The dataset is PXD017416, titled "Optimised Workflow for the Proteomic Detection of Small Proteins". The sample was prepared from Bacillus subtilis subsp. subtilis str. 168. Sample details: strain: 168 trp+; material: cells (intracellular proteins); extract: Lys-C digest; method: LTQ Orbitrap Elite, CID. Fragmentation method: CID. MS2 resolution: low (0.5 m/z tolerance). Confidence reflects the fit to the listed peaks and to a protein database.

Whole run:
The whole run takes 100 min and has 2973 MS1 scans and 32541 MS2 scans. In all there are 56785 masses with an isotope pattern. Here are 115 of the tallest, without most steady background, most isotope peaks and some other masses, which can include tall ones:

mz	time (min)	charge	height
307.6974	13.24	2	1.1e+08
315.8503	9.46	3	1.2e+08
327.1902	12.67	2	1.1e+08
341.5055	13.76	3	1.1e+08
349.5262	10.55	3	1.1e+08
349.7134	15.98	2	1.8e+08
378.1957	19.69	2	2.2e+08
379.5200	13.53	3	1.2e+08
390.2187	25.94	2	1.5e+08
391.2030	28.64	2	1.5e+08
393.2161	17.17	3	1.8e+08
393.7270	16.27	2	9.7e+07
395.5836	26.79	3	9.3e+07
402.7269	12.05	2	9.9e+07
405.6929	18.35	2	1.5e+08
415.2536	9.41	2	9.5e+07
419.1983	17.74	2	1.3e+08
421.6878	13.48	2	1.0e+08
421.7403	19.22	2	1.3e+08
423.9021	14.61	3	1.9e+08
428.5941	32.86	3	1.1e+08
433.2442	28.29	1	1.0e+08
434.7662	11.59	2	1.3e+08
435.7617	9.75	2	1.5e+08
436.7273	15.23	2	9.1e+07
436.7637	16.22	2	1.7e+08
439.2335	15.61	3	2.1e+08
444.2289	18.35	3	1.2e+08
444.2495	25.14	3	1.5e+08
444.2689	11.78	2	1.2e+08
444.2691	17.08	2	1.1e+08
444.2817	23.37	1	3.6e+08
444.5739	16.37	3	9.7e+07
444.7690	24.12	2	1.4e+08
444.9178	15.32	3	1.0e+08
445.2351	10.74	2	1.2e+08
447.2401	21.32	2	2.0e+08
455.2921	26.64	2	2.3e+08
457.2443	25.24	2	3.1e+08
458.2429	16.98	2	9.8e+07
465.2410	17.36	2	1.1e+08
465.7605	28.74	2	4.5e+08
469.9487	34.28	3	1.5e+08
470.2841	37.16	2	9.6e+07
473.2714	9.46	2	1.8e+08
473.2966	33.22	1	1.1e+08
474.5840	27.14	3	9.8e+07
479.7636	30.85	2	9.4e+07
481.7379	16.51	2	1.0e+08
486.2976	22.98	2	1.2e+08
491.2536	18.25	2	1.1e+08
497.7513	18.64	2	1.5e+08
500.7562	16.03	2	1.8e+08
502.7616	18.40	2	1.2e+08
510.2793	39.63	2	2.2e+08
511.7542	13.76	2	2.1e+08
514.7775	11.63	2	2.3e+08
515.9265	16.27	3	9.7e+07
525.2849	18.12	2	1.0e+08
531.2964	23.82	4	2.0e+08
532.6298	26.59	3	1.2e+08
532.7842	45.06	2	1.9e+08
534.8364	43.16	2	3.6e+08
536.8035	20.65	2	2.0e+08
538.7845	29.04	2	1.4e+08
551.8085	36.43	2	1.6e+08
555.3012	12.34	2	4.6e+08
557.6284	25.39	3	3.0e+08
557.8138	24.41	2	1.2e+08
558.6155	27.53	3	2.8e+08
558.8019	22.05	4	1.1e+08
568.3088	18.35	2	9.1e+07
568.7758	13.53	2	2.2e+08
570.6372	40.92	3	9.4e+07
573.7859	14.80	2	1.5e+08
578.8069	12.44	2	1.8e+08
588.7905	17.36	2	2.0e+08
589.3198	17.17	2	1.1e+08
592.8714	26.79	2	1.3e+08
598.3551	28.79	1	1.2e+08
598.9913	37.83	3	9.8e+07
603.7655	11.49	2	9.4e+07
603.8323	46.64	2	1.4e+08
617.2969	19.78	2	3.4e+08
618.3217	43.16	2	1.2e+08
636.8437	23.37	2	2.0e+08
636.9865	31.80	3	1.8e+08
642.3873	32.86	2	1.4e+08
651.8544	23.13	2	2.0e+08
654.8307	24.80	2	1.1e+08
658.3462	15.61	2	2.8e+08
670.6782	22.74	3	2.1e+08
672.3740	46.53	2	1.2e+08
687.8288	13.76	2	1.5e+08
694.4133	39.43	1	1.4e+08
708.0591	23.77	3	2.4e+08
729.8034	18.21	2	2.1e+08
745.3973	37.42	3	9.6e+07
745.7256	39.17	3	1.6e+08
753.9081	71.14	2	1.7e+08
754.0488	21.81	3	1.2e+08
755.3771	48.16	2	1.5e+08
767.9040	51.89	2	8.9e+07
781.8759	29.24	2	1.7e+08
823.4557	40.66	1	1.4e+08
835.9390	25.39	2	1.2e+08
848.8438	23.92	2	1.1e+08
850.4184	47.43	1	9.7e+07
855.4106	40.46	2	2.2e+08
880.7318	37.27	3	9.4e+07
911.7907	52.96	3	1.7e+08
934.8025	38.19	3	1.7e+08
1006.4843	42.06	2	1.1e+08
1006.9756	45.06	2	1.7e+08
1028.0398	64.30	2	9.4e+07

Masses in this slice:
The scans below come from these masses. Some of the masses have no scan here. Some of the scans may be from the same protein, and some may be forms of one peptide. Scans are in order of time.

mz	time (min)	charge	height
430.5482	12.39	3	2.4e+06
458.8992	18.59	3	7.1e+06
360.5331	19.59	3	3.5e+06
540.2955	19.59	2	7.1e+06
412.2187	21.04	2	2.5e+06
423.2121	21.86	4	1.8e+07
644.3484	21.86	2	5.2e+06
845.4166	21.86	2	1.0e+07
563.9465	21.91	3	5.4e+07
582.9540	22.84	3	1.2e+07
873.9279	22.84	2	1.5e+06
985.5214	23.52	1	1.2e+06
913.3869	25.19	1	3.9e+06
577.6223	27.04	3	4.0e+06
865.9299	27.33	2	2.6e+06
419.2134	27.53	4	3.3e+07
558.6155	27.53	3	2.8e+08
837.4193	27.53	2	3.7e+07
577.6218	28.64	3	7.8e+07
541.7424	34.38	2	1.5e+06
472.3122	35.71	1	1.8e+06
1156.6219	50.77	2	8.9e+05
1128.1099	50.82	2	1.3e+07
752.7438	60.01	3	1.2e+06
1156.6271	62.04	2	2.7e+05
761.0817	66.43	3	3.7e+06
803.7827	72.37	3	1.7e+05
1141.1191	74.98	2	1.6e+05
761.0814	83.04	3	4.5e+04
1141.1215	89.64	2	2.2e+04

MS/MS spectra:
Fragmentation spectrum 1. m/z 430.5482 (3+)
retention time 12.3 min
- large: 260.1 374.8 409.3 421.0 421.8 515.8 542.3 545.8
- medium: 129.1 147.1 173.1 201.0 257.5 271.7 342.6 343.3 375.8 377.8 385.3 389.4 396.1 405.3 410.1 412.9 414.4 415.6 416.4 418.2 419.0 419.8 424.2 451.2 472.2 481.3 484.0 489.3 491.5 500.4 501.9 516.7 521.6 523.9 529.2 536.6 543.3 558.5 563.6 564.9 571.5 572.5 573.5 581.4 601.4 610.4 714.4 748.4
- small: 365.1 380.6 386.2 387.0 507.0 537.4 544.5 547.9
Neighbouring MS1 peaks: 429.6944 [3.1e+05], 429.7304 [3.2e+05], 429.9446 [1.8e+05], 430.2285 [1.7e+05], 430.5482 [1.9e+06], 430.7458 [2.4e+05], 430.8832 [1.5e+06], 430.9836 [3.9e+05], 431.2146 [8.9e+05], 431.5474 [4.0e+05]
Assignments: 147.1 y1; 260.1 y2; 748.4 y6; 374.8 y6^2+; 405.3 b3; 542.3 b4; 271.7 b4^2+; 377.8 b6^2+; 451.2 b7^2+; 515.8 b8^2+; 572.5 b9^2+; 543.3 b4 13C
Call: RTFHPDM(ox)EIK - 0.99
From: Large ribosomal subunit protein uL6 (rplF, P46898)

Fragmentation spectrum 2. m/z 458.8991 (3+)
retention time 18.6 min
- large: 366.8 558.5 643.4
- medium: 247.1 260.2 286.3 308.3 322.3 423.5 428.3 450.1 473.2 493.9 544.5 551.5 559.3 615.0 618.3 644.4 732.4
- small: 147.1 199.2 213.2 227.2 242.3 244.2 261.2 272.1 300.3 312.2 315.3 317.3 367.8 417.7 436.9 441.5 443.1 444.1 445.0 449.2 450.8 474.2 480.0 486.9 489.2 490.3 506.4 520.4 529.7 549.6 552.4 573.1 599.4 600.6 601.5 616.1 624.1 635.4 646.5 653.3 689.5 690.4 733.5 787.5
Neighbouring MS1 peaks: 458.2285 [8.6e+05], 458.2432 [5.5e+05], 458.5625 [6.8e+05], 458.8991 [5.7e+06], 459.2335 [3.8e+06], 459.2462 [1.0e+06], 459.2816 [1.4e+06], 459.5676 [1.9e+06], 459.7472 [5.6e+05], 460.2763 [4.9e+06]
Relative to scan 1, this peptide measures about 85.05 Da heavier. Recurring here: that scan's y1 and y2. Shifted by that mass, divided by the ion's charge: that scan's b7^2+ to 493.9 (b8^2+ here), b8^2+ to 558.5 (b9^2+ here), b9^2+ to 615.0 (b10^2+ here).
Assignments: 147.1 y1; 260.2 y2; 520.4 y4; 635.4 y5; 732.4 y6; 366.8 y6^2+; 506.4 b4; 643.4 b5; 322.3 b5^2+; 428.3 b7^2+; 286.3 b7^3+; 493.9 b8^2+; 558.5 b9^2+; 615.0 b10^2+; 644.4 b5 13C; 733.5 y6 13C
Call: TRTFHPDMEIK - 0.99
From: Large ribosomal subunit protein uL6 (rplF, P46898)

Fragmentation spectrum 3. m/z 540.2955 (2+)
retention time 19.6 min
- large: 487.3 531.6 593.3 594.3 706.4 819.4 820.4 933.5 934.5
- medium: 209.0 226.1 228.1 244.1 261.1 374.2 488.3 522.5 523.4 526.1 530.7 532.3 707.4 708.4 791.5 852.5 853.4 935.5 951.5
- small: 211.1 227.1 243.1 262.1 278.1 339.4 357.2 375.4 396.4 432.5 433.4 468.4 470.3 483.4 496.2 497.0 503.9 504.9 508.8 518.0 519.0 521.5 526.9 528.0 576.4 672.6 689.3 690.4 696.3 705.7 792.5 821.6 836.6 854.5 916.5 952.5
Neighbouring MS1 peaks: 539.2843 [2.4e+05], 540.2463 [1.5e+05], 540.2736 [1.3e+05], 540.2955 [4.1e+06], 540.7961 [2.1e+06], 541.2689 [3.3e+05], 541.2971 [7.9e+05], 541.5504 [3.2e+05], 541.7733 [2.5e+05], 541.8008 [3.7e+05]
Assignments: 261.1 y2; 374.2 y3; 487.3 y4; 852.5 y7; 228.1 b2; 593.3 b5; 706.4 b6; 819.4 b7; 933.5 b8; 243.1 y2-H2O; 357.2 y3-NH3; 470.3 y4-NH3; 211.1 b2-NH3; 916.5 b8-NH3; 791.5 a7; 244.1 y2-NH3 or y4^2+; 531.6 precursor-H2O^2+; 375.4 y3 13C; 488.3 y4 13C; 594.3 b5 13C; 707.4 b6 13C; 820.4 b7 13C
Call: ARYSDILNK - 0.99
From: Putative antitoxin YutD (yutD, O32127)

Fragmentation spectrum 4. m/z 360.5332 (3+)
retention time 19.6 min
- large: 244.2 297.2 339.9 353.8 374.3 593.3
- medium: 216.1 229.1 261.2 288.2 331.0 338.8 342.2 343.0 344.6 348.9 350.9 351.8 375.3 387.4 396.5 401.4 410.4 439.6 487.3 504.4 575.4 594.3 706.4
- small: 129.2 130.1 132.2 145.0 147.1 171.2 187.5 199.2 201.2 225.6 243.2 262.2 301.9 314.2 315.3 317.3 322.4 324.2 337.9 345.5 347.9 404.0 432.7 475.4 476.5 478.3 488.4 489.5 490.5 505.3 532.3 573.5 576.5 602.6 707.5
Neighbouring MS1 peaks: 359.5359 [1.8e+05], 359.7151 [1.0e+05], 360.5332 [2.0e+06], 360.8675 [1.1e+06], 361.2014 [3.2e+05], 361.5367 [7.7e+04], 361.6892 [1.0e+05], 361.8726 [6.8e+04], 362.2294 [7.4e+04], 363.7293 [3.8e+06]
Same neutral mass as scan 3, at another charge and at about the same time. The peaks in common include scan 3's b5, b6, y2, y3 and y4.
Assignments: 147.1 y1; 261.2 y2; 374.3 y3; 487.3 y4; 244.2 y4^2+; 478.3 b4; 593.3 b5; 297.2 b5^2+; 706.4 b6; 353.8 b6^2+; 410.4 b7^2+; 129.2 y1-H2O; 130.1 y1-NH3; 243.2 y2-H2O; 401.4 b7-H2O^2+; 375.3 y3 13C; 488.4 y4 13C; 594.3 b5 13C; 707.5 b6 13C
Call: ARYSDILNK - 0.99
From: Putative antitoxin YutD (yutD, O32127)

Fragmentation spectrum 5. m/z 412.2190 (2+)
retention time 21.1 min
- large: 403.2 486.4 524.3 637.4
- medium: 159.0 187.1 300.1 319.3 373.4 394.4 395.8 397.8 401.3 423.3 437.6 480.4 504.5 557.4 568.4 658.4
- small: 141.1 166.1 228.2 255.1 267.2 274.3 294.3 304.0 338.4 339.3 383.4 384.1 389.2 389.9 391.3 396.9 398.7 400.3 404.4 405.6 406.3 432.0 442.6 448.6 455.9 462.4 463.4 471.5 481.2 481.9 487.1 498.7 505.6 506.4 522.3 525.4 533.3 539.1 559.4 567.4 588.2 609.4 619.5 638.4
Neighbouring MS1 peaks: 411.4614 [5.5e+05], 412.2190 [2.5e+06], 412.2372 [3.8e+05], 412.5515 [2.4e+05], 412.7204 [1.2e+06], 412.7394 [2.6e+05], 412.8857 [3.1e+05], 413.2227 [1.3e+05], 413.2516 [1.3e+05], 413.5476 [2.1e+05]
Assignments: 166.1 y1; 267.2 y2; 423.3 y3; 524.3 y4; 637.4 y5; 319.3 y5^2+; 187.1 b2; 300.1 b3; 401.3 b4; 557.4 b5; 658.4 b6; 506.4 y4-H2O; 619.5 y5-H2O; 159.0 a2; 403.2 precursor-H2O^2+; 525.4 y4 13C; 638.4 y5 13C
Call: GELTRTF - 0.99
From: Large ribosomal subunit protein uL6 (rplF, P46898)

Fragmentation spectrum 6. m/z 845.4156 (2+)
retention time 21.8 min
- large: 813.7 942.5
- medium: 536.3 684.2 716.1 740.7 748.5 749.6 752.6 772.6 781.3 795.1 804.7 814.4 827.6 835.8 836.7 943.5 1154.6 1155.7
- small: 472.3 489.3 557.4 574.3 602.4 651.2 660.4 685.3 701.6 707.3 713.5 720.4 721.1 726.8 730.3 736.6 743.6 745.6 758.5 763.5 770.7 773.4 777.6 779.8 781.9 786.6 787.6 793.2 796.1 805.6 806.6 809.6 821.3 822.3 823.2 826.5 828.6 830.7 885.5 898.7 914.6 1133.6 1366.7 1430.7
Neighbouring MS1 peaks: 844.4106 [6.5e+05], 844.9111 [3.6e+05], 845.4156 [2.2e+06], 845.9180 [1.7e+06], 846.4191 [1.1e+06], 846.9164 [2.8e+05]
Relative to scan 1, this peptide measures about 400.19 Da heavier. The peaks in common include that scan's y6. Moved by the same mass, divided by the ion's charge: scan 1's b4 to 942.5 (b8 here), b8^2+ to 716.1 (b12^2+ here), b9^2+ to 772.6 (b13^2+ here).
Assignments: 536.3 y4; 748.5 y6; 752.6 y12^2+; 942.5 b8; 1154.6 b10; 1430.7 b12; 716.1 b12^2+; 772.6 b13^2+; 914.6 a8; 749.6 y6 13C; 943.5 b8 13C; 1155.7 b10 13C
Call: GELTRTFHPDM(ox)EIK - 0.99
From: Large ribosomal subunit protein uL6 (rplF, P46898)

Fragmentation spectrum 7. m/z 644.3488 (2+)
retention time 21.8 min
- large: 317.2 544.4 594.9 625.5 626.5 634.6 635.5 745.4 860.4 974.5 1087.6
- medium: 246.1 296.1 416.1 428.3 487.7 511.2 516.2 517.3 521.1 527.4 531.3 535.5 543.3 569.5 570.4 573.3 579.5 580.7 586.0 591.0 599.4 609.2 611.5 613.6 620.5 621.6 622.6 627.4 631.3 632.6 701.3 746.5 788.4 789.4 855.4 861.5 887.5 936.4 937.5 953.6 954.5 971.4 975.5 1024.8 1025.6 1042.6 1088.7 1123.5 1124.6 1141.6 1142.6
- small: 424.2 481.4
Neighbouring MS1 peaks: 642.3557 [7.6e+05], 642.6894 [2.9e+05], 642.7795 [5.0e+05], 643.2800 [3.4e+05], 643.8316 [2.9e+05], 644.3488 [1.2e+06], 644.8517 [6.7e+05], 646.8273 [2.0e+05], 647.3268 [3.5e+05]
Assignments: 246.1 y2; 317.2 y3; 416.1 y4; 517.3 y5; 631.3 y6; 745.4 y7; 860.4 y8; 974.5 y9; 487.7 y9^2+; 1087.6 y10; 544.4 y10^2+; 594.9 y11^2+; 428.3 b4; 543.3 b5; 971.4 b9; 1042.6 b10; 1141.6 b11; 296.1 b3-H2O; 855.4 b8-NH3; 1123.5 b11-H2O; 1124.6 b11-NH3; 746.5 y7 13C; 861.5 y8 13C; 975.5 y9 13C; 1088.7 y10 13C; 1142.6 b11 13C
Call: VTLNDNNTVAVK - 0.99
From: Large ribosomal subunit protein uL6 (rplF, P46898)

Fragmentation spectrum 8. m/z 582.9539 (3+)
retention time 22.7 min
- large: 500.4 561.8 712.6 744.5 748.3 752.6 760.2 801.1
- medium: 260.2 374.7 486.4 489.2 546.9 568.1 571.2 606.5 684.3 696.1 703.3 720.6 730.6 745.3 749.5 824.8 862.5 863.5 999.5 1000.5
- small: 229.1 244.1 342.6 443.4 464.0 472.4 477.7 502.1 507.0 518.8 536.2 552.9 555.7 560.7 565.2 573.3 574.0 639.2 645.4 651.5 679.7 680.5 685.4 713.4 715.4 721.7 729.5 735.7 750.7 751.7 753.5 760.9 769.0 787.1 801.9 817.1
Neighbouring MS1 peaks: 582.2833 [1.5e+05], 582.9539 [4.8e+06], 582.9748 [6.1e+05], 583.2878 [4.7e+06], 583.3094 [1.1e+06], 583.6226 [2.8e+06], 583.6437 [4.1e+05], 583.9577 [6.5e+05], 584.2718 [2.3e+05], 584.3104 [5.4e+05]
Against scan 6, this peptide measures about 57.02 Da heavier. The peaks in common include that scan's y4, y6 and y12^2+. Shifted by that mass, divided by the ion's charge: that scan's b8 to 999.5, b12^2+ to 744.5, b13^2+ to 801.1.
Assignments: 260.2 y2; 536.2 y4; 748.3 y6; 443.4 y7^2+; 645.4 y10^2+; 752.6 y12^2+; 817.1 y13^2+; 244.1 b2; 715.4 b6; 862.5 b7; 999.5 b8; 500.4 b8^2+; 606.5 b10^2+; 744.5 b12^2+; 801.1 b13^2+; 749.5 y6 13C; 863.5 b7 13C; 1000.5 b8 13C
Call: (cam)-GELTRTFHPDM(ox)EIK - 0.85
From: Large ribosomal subunit protein uL6 (rplF, P46898)

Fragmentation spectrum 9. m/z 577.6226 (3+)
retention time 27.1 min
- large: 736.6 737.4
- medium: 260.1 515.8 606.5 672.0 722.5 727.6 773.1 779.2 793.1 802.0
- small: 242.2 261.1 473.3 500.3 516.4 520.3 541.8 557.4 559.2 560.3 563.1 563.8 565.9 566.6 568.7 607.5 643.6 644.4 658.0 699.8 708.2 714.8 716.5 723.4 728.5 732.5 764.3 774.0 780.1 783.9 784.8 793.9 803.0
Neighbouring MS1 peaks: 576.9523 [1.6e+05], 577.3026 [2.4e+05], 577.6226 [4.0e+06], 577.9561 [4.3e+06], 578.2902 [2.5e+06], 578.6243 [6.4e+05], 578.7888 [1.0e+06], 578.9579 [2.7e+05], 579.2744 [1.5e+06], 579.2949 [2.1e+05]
Compared with scan 8, the neutral mass is about 15.99 Da lighter. Shared peaks include that scan's b8^2+, b10^2+ and y2. Shifted by that mass, divided by the ion's charge: scan 8's b12^2+ to 736.6, b13^2+ to 793.1, y4 to 520.3.
Assignments: 260.1 y2; 520.3 y4; 716.5 y11^2+; 773.1 y12^2+; 515.8 y12^3+; 500.3 b8^2+; 606.5 b10^2+; 672.0 b11^2+; 736.6 b12^2+; 793.1 b13^2+; 727.6 b12-H2O^2+
Call: GELTRTFH(cam)PDMEIK - 0.60 or (cam)-GELTRTFHPDMEIK - 0.10
From: Large ribosomal subunit protein uL6 (rplF, P46898), if the peptide is right

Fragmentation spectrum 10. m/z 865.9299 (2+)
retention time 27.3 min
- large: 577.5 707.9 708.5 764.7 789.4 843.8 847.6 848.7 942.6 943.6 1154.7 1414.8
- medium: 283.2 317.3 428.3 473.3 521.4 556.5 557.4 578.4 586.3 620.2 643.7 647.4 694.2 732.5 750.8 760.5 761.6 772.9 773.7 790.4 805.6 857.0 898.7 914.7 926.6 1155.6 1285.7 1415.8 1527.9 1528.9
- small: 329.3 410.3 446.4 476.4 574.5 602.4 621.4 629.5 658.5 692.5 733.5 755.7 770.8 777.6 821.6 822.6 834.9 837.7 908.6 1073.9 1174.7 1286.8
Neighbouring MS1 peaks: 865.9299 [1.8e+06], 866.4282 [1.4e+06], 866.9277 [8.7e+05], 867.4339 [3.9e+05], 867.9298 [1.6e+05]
Compared with scan 6, this peptide measures about 41.03 Da heavier. The peaks in common include that scan's b8 and b10. Shifted by that mass, divided by the ion's charge: that scan's y4 to 577.5, y6 to 789.4, y12^2+ to 772.9.
Assignments: 317.3 y2; 446.4 y3; 577.5 y4; 692.5 y5; 789.4 y6; 926.6 y7; 1174.7 y9; 772.9 y12^2+; 837.7 y13^2+; 557.4 b5; 658.5 b6; 805.6 b7; 942.6 b8; 1154.7 b10; 1285.7 b11; 643.7 b11^2+; 1414.8 b12; 707.9 b12^2+; 1527.9 b13; 764.7 b13^2+; 428.3 y3-H2O; 908.6 y7-H2O; 914.7 a8; 857.0 precursor-H2O^2+; 578.4 y4 13C; 790.4 y6 13C; 943.6 b8 13C; 1155.6 b10 13C; 1286.8 b11 13C; 1415.8 b12 13C; 1528.9 b13 13C
Call: GELTRTFHPDMEIK(cam) - 0.70
From: Large ribosomal subunit protein uL6 (rplF, P46898), if the peptide is right

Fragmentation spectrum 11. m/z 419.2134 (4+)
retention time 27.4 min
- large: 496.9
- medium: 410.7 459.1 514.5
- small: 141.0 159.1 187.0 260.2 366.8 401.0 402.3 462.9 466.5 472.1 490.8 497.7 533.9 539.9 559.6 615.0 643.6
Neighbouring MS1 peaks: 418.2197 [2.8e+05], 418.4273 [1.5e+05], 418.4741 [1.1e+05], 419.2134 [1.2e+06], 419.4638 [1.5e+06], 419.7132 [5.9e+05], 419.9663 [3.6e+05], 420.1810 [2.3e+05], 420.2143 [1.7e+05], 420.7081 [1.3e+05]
Against scan 2, this peptide measures about 299.15 Da heavier. Shared peaks include scan 2's y2 and y6^2+. Moved by the same mass, divided by the ion's charge: that scan's b5^2+ to 472.1 (b8^2+ here).
Assignments: 260.2 y2; 366.8 y6^2+; 459.1 y11^3+; 496.9 y12^3+; 187.0 b2; 472.1 b8^2+; 159.1 a2
Call: GELTRTFHPDMEIK - 0.99
From: Large ribosomal subunit protein uL6 (rplF, P46898)

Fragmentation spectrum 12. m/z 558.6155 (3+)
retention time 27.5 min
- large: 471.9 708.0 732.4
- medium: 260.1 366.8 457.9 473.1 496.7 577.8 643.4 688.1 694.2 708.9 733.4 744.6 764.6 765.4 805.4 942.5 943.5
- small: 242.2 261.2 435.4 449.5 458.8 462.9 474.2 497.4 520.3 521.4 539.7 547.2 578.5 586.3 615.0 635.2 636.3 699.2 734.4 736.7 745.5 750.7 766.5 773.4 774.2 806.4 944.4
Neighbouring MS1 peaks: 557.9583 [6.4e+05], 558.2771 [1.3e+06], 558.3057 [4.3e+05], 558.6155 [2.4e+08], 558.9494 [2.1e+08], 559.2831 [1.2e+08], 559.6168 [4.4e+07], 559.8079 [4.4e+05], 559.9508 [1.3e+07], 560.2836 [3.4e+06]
The same neutral mass as scan 11, at another charge and at about the same time. Recurring here: scan 11's b8^2+, y2 and y6^2+.
Assignments: 260.1 y2; 732.4 y6; 366.8 y6^2+; 435.4 y7^2+; 688.1 y11^2+; 744.6 y12^2+; 805.4 b7; 942.5 b8; 471.9 b8^2+; 577.8 b10^2+; 643.4 b11^2+; 708.0 b12^2+; 764.6 b13^2+; 733.4 y6 13C; 806.4 b7 13C; 943.5 b8 13C
Call: GELTRTFHPDMEIK - 0.99
From: Large ribosomal subunit protein uL6 (rplF, P46898)

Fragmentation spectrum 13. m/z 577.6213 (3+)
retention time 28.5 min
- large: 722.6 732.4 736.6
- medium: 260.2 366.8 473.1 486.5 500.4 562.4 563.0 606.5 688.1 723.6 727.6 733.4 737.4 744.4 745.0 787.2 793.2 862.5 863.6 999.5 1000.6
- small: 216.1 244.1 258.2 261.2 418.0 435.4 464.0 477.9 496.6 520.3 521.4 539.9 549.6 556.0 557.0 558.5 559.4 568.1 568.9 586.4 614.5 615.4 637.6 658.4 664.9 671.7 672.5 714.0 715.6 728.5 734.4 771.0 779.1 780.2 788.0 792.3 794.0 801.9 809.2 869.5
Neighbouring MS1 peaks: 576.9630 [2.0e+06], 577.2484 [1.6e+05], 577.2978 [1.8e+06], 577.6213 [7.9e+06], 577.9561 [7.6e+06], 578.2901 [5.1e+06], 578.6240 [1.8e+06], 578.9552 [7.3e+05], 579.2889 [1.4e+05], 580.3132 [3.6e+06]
Relative to scan 12, this peptide measures about 57.02 Da heavier. The peaks in common include that scan's y2, y6 and y12^2+. Moved by the same mass, divided by the ion's charge: scan 12's b7 to 862.5, b8 to 999.5, b8^2+ to 500.4, b10^2+ to 606.5, b12^2+ to 736.6.
Assignments: 260.2 y2; 520.3 y4; 732.4 y6; 744.4 y12^2+; 244.1 b2; 614.5 b5; 862.5 b7; 999.5 b8; 500.4 b8^2+; 606.5 b10^2+; 736.6 b12^2+; 793.2 b13^2+; 727.6 b12-H2O^2+; 521.4 y4 13C; 615.4 b5 13C; 733.4 y6 13C; 863.6 b7 13C; 1000.6 b8 13C
Call: (cam)-GELTRTFHPDMEIK - 0.80 or GE(cam)LTRTFHPDMEIK - 0.05
From: Large ribosomal subunit protein uL6 (rplF, P46898)

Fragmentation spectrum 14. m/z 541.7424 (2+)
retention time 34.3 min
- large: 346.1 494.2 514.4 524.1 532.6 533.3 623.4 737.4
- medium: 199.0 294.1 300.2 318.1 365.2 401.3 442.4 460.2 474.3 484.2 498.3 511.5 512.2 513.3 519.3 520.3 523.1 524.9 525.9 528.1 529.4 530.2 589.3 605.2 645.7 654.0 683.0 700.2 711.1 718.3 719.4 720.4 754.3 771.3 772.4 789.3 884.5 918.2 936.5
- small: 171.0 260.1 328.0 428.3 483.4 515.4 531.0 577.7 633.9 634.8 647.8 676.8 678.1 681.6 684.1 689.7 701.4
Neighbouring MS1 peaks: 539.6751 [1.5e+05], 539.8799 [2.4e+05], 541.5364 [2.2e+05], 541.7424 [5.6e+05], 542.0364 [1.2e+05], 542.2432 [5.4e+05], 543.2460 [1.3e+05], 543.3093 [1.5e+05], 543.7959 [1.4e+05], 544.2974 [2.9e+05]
Assignments: 294.1 y2; 365.2 y3; 494.2 y4; 623.4 y5; 737.4 y6; 884.5 y7; 199.0 b2; 346.1 b3; 460.2 b4; 589.3 b5; 718.3 b6; 789.3 b7; 936.5 b8; 605.2 y5-H2O; 719.4 y6-H2O; 720.4 y6-NH3; 700.2 b6-H2O; 771.3 b7-H2O; 318.1 a3; 532.6 precursor-H2O^2+
Call: (+26)-DGFNEEAFK - 0.85
From: Putative antitoxin YutD (yutD, O32127)

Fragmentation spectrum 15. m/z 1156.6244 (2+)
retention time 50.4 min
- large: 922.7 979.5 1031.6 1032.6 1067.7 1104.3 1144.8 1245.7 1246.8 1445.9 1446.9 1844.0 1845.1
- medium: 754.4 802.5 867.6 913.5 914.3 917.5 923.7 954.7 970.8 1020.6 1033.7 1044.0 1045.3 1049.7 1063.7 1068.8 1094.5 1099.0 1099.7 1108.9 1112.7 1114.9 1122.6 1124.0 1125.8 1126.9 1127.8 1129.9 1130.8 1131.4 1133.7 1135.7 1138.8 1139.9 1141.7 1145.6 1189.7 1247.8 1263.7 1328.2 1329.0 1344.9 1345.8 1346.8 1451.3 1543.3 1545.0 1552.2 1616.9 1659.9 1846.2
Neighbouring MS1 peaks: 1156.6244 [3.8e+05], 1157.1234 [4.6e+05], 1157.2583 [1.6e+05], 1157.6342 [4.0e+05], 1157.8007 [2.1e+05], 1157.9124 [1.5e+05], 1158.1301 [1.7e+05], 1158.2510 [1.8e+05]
Assignments: 917.5 y8; 1031.6 y9; 1144.8 y10; 1245.7 y11; 1344.9 y12; 1445.9 y13; 1545.0 y14; 1659.9 y15; 1844.0 y17; 922.7 y17^2+; 867.6 b8; 1067.7 b10; 913.5 y17-H2O^2+; 1049.7 b10-H2O; 1032.6 y9 13C; 1068.8 b10 13C; 1145.6 y10 13C; 1246.8 y11 13C; 1345.8 y12 13C; 1446.9 y13 13C; 1845.1 y17 13C
Call: LLEIPSDVTVTLND(cam)NNTVAVK - 0.45
From: Large ribosomal subunit protein uL6 (rplF, P46898), if the peptide is right

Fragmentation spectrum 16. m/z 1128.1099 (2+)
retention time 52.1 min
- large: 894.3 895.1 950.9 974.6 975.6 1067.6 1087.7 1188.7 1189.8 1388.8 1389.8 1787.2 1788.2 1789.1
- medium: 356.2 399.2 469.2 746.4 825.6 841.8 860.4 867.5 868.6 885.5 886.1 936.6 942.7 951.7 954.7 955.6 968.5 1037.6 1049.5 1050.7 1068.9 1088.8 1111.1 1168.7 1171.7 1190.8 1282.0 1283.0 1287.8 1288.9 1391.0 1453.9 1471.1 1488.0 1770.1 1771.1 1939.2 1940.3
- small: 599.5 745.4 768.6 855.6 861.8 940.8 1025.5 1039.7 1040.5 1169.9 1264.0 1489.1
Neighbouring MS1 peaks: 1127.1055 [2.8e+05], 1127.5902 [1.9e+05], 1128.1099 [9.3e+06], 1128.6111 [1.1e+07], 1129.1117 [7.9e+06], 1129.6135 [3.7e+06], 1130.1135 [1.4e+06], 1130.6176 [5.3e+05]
Relative to scan 7, this peptide measures about 967.52 Da heavier. The peaks in common include scan 7's y7, y8, y9 and y10. Shifted by that mass: scan 7's b9 to 1939.2 (b18 here).
Assignments: 745.4 y7; 860.4 y8; 974.6 y9; 1087.7 y10; 1188.7 y11; 1287.8 y12; 1388.8 y13; 1488.0 y14; 1787.2 y17; 894.3 y17^2+; 950.9 y18^2+; 356.2 b3; 768.6 b7; 867.5 b8; 968.5 b9; 1067.6 b10; 1168.7 b11; 1282.0 b12; 1939.2 b18; 1171.7 y11-NH3; 1770.1 y17-NH3; 940.8 a9; 1039.7 a10; 868.6 b8 13C; 975.6 y9 13C; 1088.8 y10 13C; 1169.9 b11 13C; 1189.8 y11 13C; 1283.0 b12 13C; 1288.9 y12 13C; 1389.8 y13 13C; 1489.1 y14 13C; 1788.2 y17 13C; 1940.3 b18 13C
Call: LLEIPSDVTVTLNDNNTVAVK - 0.99
From: Large ribosomal subunit protein uL6 (rplF, P46898)

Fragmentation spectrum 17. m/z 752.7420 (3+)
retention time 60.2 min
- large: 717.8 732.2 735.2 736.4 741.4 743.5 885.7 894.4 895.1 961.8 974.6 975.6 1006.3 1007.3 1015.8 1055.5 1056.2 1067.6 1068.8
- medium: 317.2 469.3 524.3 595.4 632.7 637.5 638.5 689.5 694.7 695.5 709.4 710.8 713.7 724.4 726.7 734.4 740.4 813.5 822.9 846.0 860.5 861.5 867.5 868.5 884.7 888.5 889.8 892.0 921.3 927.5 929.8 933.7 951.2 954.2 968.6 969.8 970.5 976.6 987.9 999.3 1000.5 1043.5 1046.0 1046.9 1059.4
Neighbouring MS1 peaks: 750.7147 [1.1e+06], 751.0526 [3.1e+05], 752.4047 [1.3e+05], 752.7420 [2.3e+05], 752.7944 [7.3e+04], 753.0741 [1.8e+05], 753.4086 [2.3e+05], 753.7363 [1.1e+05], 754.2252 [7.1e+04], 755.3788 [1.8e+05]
Assignments: 317.2 y3; 975.6 y9; 595.4 y11^2+; 846.0 y16^2+; 894.4 y17^2+; 951.2 y18^2+; 1015.8 y19^2+; 469.3 b4; 867.5 b8; 968.6 b9; 1067.6 b10; 813.5 b15^2+; 970.5 b18^2+; 1006.3 b19^2+; 1055.5 b20^2+; 861.5 y8 or b16-H2O^2+; 976.6 y9 13C
Call: LLEIPSDVTVTLNDN(deam)NTVAVK - 0.35 or LLEIPSDVTVTLN(deam)DNNTVAVK - 0.25 or LLEIPSDVTVTLNDNN(deam)TVAVK - 0.25
From: Large ribosomal subunit protein uL6 (rplF, P46898)

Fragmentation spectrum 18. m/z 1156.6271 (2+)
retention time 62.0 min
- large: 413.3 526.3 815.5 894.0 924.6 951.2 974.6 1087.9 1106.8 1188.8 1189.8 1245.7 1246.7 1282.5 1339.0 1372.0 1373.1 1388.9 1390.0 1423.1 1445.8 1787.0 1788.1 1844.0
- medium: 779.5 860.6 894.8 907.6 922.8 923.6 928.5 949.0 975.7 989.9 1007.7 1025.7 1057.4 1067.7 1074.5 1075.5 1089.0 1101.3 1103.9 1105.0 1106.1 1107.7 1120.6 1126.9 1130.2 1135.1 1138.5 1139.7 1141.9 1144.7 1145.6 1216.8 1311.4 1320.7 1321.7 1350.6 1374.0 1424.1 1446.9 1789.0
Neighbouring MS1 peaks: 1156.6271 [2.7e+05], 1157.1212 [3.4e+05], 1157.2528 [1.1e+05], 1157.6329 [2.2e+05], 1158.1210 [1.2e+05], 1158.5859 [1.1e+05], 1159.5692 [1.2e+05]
Assignments: 860.6 y8; 974.6 y9; 1087.9 y10; 1188.8 y11; 1388.9 y13; 1787.0 y17; 413.3 b3; 526.3 b4; 924.6 b8; 1025.7 b9; 1339.0 b12; 1007.7 b9-H2O; 1106.8 b10-H2O; 1320.7 b12-H2O; 975.7 y9 13C; 1089.0 y10 13C; 1107.7 b10-H2O 13C; 1189.8 y11 13C; 1321.7 b12-H2O 13C; 1390.0 y13 13C; 1788.1 y17 13C
Call: (cam)-LLEIPSDVTVTLNDNNTVAVK - 0.30 or LLE(cam)IPSDVTVTLNDNNTVAVK - 0.10
From: Large ribosomal subunit protein uL6 (rplF, P46898), if the peptide is right

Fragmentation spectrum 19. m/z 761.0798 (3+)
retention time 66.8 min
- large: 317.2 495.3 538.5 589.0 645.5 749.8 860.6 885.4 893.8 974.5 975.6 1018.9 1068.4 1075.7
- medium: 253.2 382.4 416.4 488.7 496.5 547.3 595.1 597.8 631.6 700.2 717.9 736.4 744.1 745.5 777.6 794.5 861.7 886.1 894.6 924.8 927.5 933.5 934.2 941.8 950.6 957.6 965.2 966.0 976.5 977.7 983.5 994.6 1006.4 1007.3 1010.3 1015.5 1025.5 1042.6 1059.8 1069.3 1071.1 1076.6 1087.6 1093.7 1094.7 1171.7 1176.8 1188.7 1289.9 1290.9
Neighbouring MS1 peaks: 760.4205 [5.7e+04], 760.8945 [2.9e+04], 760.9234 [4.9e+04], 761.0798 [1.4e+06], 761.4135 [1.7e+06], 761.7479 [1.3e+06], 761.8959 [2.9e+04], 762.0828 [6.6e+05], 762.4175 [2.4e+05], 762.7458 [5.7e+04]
Compared with scan 16, the neutral mass is about 26.01 Da heavier. Recurring here: that scan's y7, y8, y9, y10, y11 and y18^2+. Moved by the same mass: that scan's b3 to 382.4, b7 to 794.5, b9 to 994.6, b10 to 1093.7.
Assignments: 317.2 y3; 416.4 y4; 745.5 y7; 860.6 y8; 974.5 y9; 1087.6 y10; 1188.7 y11; 595.1 y11^2+; 950.6 y18^2+; 1015.5 y19^2+; 253.2 b2; 382.4 b3; 495.3 b4; 794.5 b7; 994.6 b9; 1093.7 b10; 547.3 b10^2+; 597.8 b11^2+; 933.5 b17^2+; 983.5 b18^2+; 1018.9 b19^2+; 1068.4 b20^2+; 1171.7 y11-NH3; 941.8 y18-H2O^2+; 1075.7 b10-H2O; 538.5 b10-H2O^2+; 589.0 b11-H2O^2+; 1289.9 b12-H2O; 645.5 b12-H2O^2+; 496.5 b4 13C; 861.7 y8 13C; 975.6 y9 13C; 1076.6 b10-H2O 13C; 1094.7 b10 13C
Call: (+26)-LLEIPSDVTVTLNDNNTVAVK - 0.80
From: Large ribosomal subunit protein uL6 (rplF, P46898), if the peptide is right

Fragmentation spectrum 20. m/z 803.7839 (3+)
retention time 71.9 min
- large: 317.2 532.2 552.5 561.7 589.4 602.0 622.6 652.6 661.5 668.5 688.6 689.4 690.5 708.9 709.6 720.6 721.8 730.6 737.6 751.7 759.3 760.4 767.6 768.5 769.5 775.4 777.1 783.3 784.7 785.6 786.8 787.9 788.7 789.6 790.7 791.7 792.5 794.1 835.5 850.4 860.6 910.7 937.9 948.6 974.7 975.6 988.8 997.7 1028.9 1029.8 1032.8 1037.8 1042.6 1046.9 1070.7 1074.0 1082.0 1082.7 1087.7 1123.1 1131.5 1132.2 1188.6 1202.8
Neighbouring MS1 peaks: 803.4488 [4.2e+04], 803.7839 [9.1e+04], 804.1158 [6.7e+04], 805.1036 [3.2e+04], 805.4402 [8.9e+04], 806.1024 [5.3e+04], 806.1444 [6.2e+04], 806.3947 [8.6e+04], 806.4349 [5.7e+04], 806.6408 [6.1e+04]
Assignments: 317.2 y3; 860.6 y8; 974.7 y9; 1087.7 y10; 1188.6 y11; 720.6 b6; 775.4 b14^2+; 997.7 b18^2+; 1082.7 b20^2+; 1132.2 b21^2+; 988.8 b18-H2O^2+; 1074.0 b20-H2O^2+; 975.6 y9 13C
Call: (+26)-KLLEIPSDVTVTLNDNNTVAVK - 0.35
From: Large ribosomal subunit protein uL6 (rplF, P46898), if the peptide is right

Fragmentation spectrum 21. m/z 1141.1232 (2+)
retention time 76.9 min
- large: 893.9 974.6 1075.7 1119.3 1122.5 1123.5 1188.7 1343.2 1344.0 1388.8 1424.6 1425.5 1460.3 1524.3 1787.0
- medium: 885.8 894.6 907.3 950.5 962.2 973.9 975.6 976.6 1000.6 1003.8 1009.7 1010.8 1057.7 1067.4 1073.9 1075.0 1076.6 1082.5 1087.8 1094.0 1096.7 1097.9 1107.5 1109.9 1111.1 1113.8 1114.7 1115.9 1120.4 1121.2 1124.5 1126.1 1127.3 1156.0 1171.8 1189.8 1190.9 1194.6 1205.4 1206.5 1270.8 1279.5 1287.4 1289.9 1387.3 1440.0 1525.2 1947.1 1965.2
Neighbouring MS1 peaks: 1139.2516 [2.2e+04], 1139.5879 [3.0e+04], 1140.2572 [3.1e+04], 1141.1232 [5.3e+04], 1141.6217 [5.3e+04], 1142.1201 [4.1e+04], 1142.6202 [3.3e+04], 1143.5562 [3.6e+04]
Assignments: 974.6 y9; 1087.8 y10; 1188.7 y11; 1388.8 y13; 1787.0 y17; 1194.6 b11; 1965.2 b18; 1270.8 y12-NH3; 976.6 b9-H2O; 1075.7 b10-H2O; 1289.9 b12-H2O; 1947.1 b18-H2O; 893.9 y17^2+ or b8; 975.6 y9 13C; 1076.6 b10-H2O 13C; 1189.8 y11 13C
Call: (+26)-LLEIPSDVTVTLNDNNTVAVK - 0.35
From: Large ribosomal subunit protein uL6 (rplF, P46898), if the peptide is right

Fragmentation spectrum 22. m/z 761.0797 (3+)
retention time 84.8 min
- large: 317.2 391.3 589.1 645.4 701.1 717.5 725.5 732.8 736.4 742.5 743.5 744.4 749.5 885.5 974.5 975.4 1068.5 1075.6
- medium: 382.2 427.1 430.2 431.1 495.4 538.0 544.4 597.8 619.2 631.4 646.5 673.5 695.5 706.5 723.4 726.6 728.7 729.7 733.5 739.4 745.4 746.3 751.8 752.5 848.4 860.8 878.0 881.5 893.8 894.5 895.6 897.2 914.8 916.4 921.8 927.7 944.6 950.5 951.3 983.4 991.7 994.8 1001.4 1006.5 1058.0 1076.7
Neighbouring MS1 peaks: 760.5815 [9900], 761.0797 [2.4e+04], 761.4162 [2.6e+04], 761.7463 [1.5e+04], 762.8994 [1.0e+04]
Compared with scan 16, this peptide measures about 26.01 Da heavier. Recurring here: that scan's y9 and y18^2+. Shifted by that mass: that scan's b3 to 382.2.
Assignments: 317.2 y3; 631.4 y6; 974.5 y9; 544.4 y10^2+; 950.5 y18^2+; 382.2 b3; 495.4 b4; 597.8 b11^2+; 983.4 b18^2+; 1068.5 b20^2+; 1075.6 b10-H2O; 645.4 b12-H2O^2+; 975.4 y9 13C; 1076.7 b10-H2O 13C
Call: (+26)-LLEIPSDVTVTLNDNNTVAVK - 0.85
From: Large ribosomal subunit protein uL6 (rplF, P46898)

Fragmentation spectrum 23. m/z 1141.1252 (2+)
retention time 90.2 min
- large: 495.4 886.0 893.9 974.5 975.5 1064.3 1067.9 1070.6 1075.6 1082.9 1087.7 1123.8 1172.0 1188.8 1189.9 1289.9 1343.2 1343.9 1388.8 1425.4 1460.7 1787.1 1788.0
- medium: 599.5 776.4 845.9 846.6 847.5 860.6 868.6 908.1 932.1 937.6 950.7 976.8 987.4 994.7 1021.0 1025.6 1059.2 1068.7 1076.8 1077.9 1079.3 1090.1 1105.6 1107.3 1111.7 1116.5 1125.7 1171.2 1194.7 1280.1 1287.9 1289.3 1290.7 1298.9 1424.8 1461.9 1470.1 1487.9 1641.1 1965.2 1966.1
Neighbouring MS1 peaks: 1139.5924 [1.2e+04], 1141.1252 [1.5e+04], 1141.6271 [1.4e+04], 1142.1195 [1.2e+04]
The same neutral mass as scan 22, in a different charge state, but 5 min later. The peaks in common include that scan's b4, y9 and y18^2+.
Assignments: 860.6 y8; 974.5 y9; 1087.7 y10; 1188.8 y11; 1287.9 y12; 1388.8 y13; 1487.9 y14; 845.9 y16^2+; 1787.1 y17; 950.7 y18^2+; 495.4 b4; 994.7 b9; 1194.7 b11; 1965.2 b18; 1289.9 b12-H2O; 893.9 y17^2+ or b8; 975.5 y9 13C; 1189.9 y11 13C; 1788.0 y17 13C; 1966.1 b18 13C
Call: (+26)-LLEIPSDVTVTLNDNNTVAVK - 0.75
From: Large ribosomal subunit protein uL6 (rplF, P46898), if the peptide is right

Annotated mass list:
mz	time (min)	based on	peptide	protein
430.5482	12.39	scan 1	RTFHPDM(ox)EIK	rplF
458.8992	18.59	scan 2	TRTFHPDMEIK	rplF
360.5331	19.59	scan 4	ARYSDILNK	yutD
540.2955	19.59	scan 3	ARYSDILNK	yutD
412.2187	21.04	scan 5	GELTRTF	rplF
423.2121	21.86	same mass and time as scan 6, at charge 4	GELTRTFHPDM(ox)EIK	rplF
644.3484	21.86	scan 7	VTLNDNNTVAVK	rplF
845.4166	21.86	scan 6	GELTRTFHPDM(ox)EIK	rplF
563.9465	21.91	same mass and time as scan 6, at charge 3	GELTRTFHPDM(ox)EIK	rplF
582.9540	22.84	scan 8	(cam)-GELTRTFHPDM(ox)EIK	rplF
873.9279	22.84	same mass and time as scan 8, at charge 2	(cam)-GELTRTFHPDM(ox)EIK	rplF
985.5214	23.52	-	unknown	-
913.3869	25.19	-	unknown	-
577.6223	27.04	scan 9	GELTRTFH(cam)PDMEIK (uncertain)	rplF, if the peptide is right
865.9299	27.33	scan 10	GELTRTFHPDMEIK(cam) (uncertain)	rplF, if the peptide is right
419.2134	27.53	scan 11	GELTRTFHPDMEIK	rplF
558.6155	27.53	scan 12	GELTRTFHPDMEIK	rplF
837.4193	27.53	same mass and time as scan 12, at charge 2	GELTRTFHPDMEIK	rplF
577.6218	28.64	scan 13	(cam)-GELTRTFHPDMEIK (site uncertain)	rplF
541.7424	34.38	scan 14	(+26)-DGFNEEAFK	yutD
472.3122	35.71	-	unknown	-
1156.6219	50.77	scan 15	LLEIPSDVTVTLND(cam)NNTVAVK (only a guess)	rplF, if the peptide is right
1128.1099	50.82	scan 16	LLEIPSDVTVTLNDNNTVAVK	rplF
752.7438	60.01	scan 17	LLEIPSDVTVTLNDN(deam)NTVAVK (site uncertain)	rplF
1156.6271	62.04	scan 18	(cam)-LLEIPSDVTVTLNDNNTVAVK (only a guess)	rplF, if the peptide is right
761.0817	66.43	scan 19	(+26)-LLEIPSDVTVTLNDNNTVAVK (uncertain)	rplF, if the peptide is right
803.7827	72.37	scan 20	(+26)-KLLEIPSDVTVTLNDNNTVAVK (only a guess)	rplF, if the peptide is right
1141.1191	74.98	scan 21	(+26)-LLEIPSDVTVTLNDNNTVAVK (only a guess)	rplF, if the peptide is right
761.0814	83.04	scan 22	(+26)-LLEIPSDVTVTLNDNNTVAVK	rplF
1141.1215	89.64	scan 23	(+26)-LLEIPSDVTVTLNDNNTVAVK (uncertain)	rplF, if the peptide is right

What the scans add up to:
- Scans 1, 2, 5, 6, 7, 8, 11, 12, 13, 16, 17 and 22: 6 peptides of Large ribosomal subunit protein uL6 (rplF, P46898). These scans cover residues 8-28 and 32-45 of its 179 residues. Scans 9, 10, 15, 18, 19, 20, 21 and 23 may belong here too.
- Scans 3, 4 and 14: 2 peptides of Putative antitoxin YutD (yutD, O32127). These scans cover residues 17-34 of its 91 residues.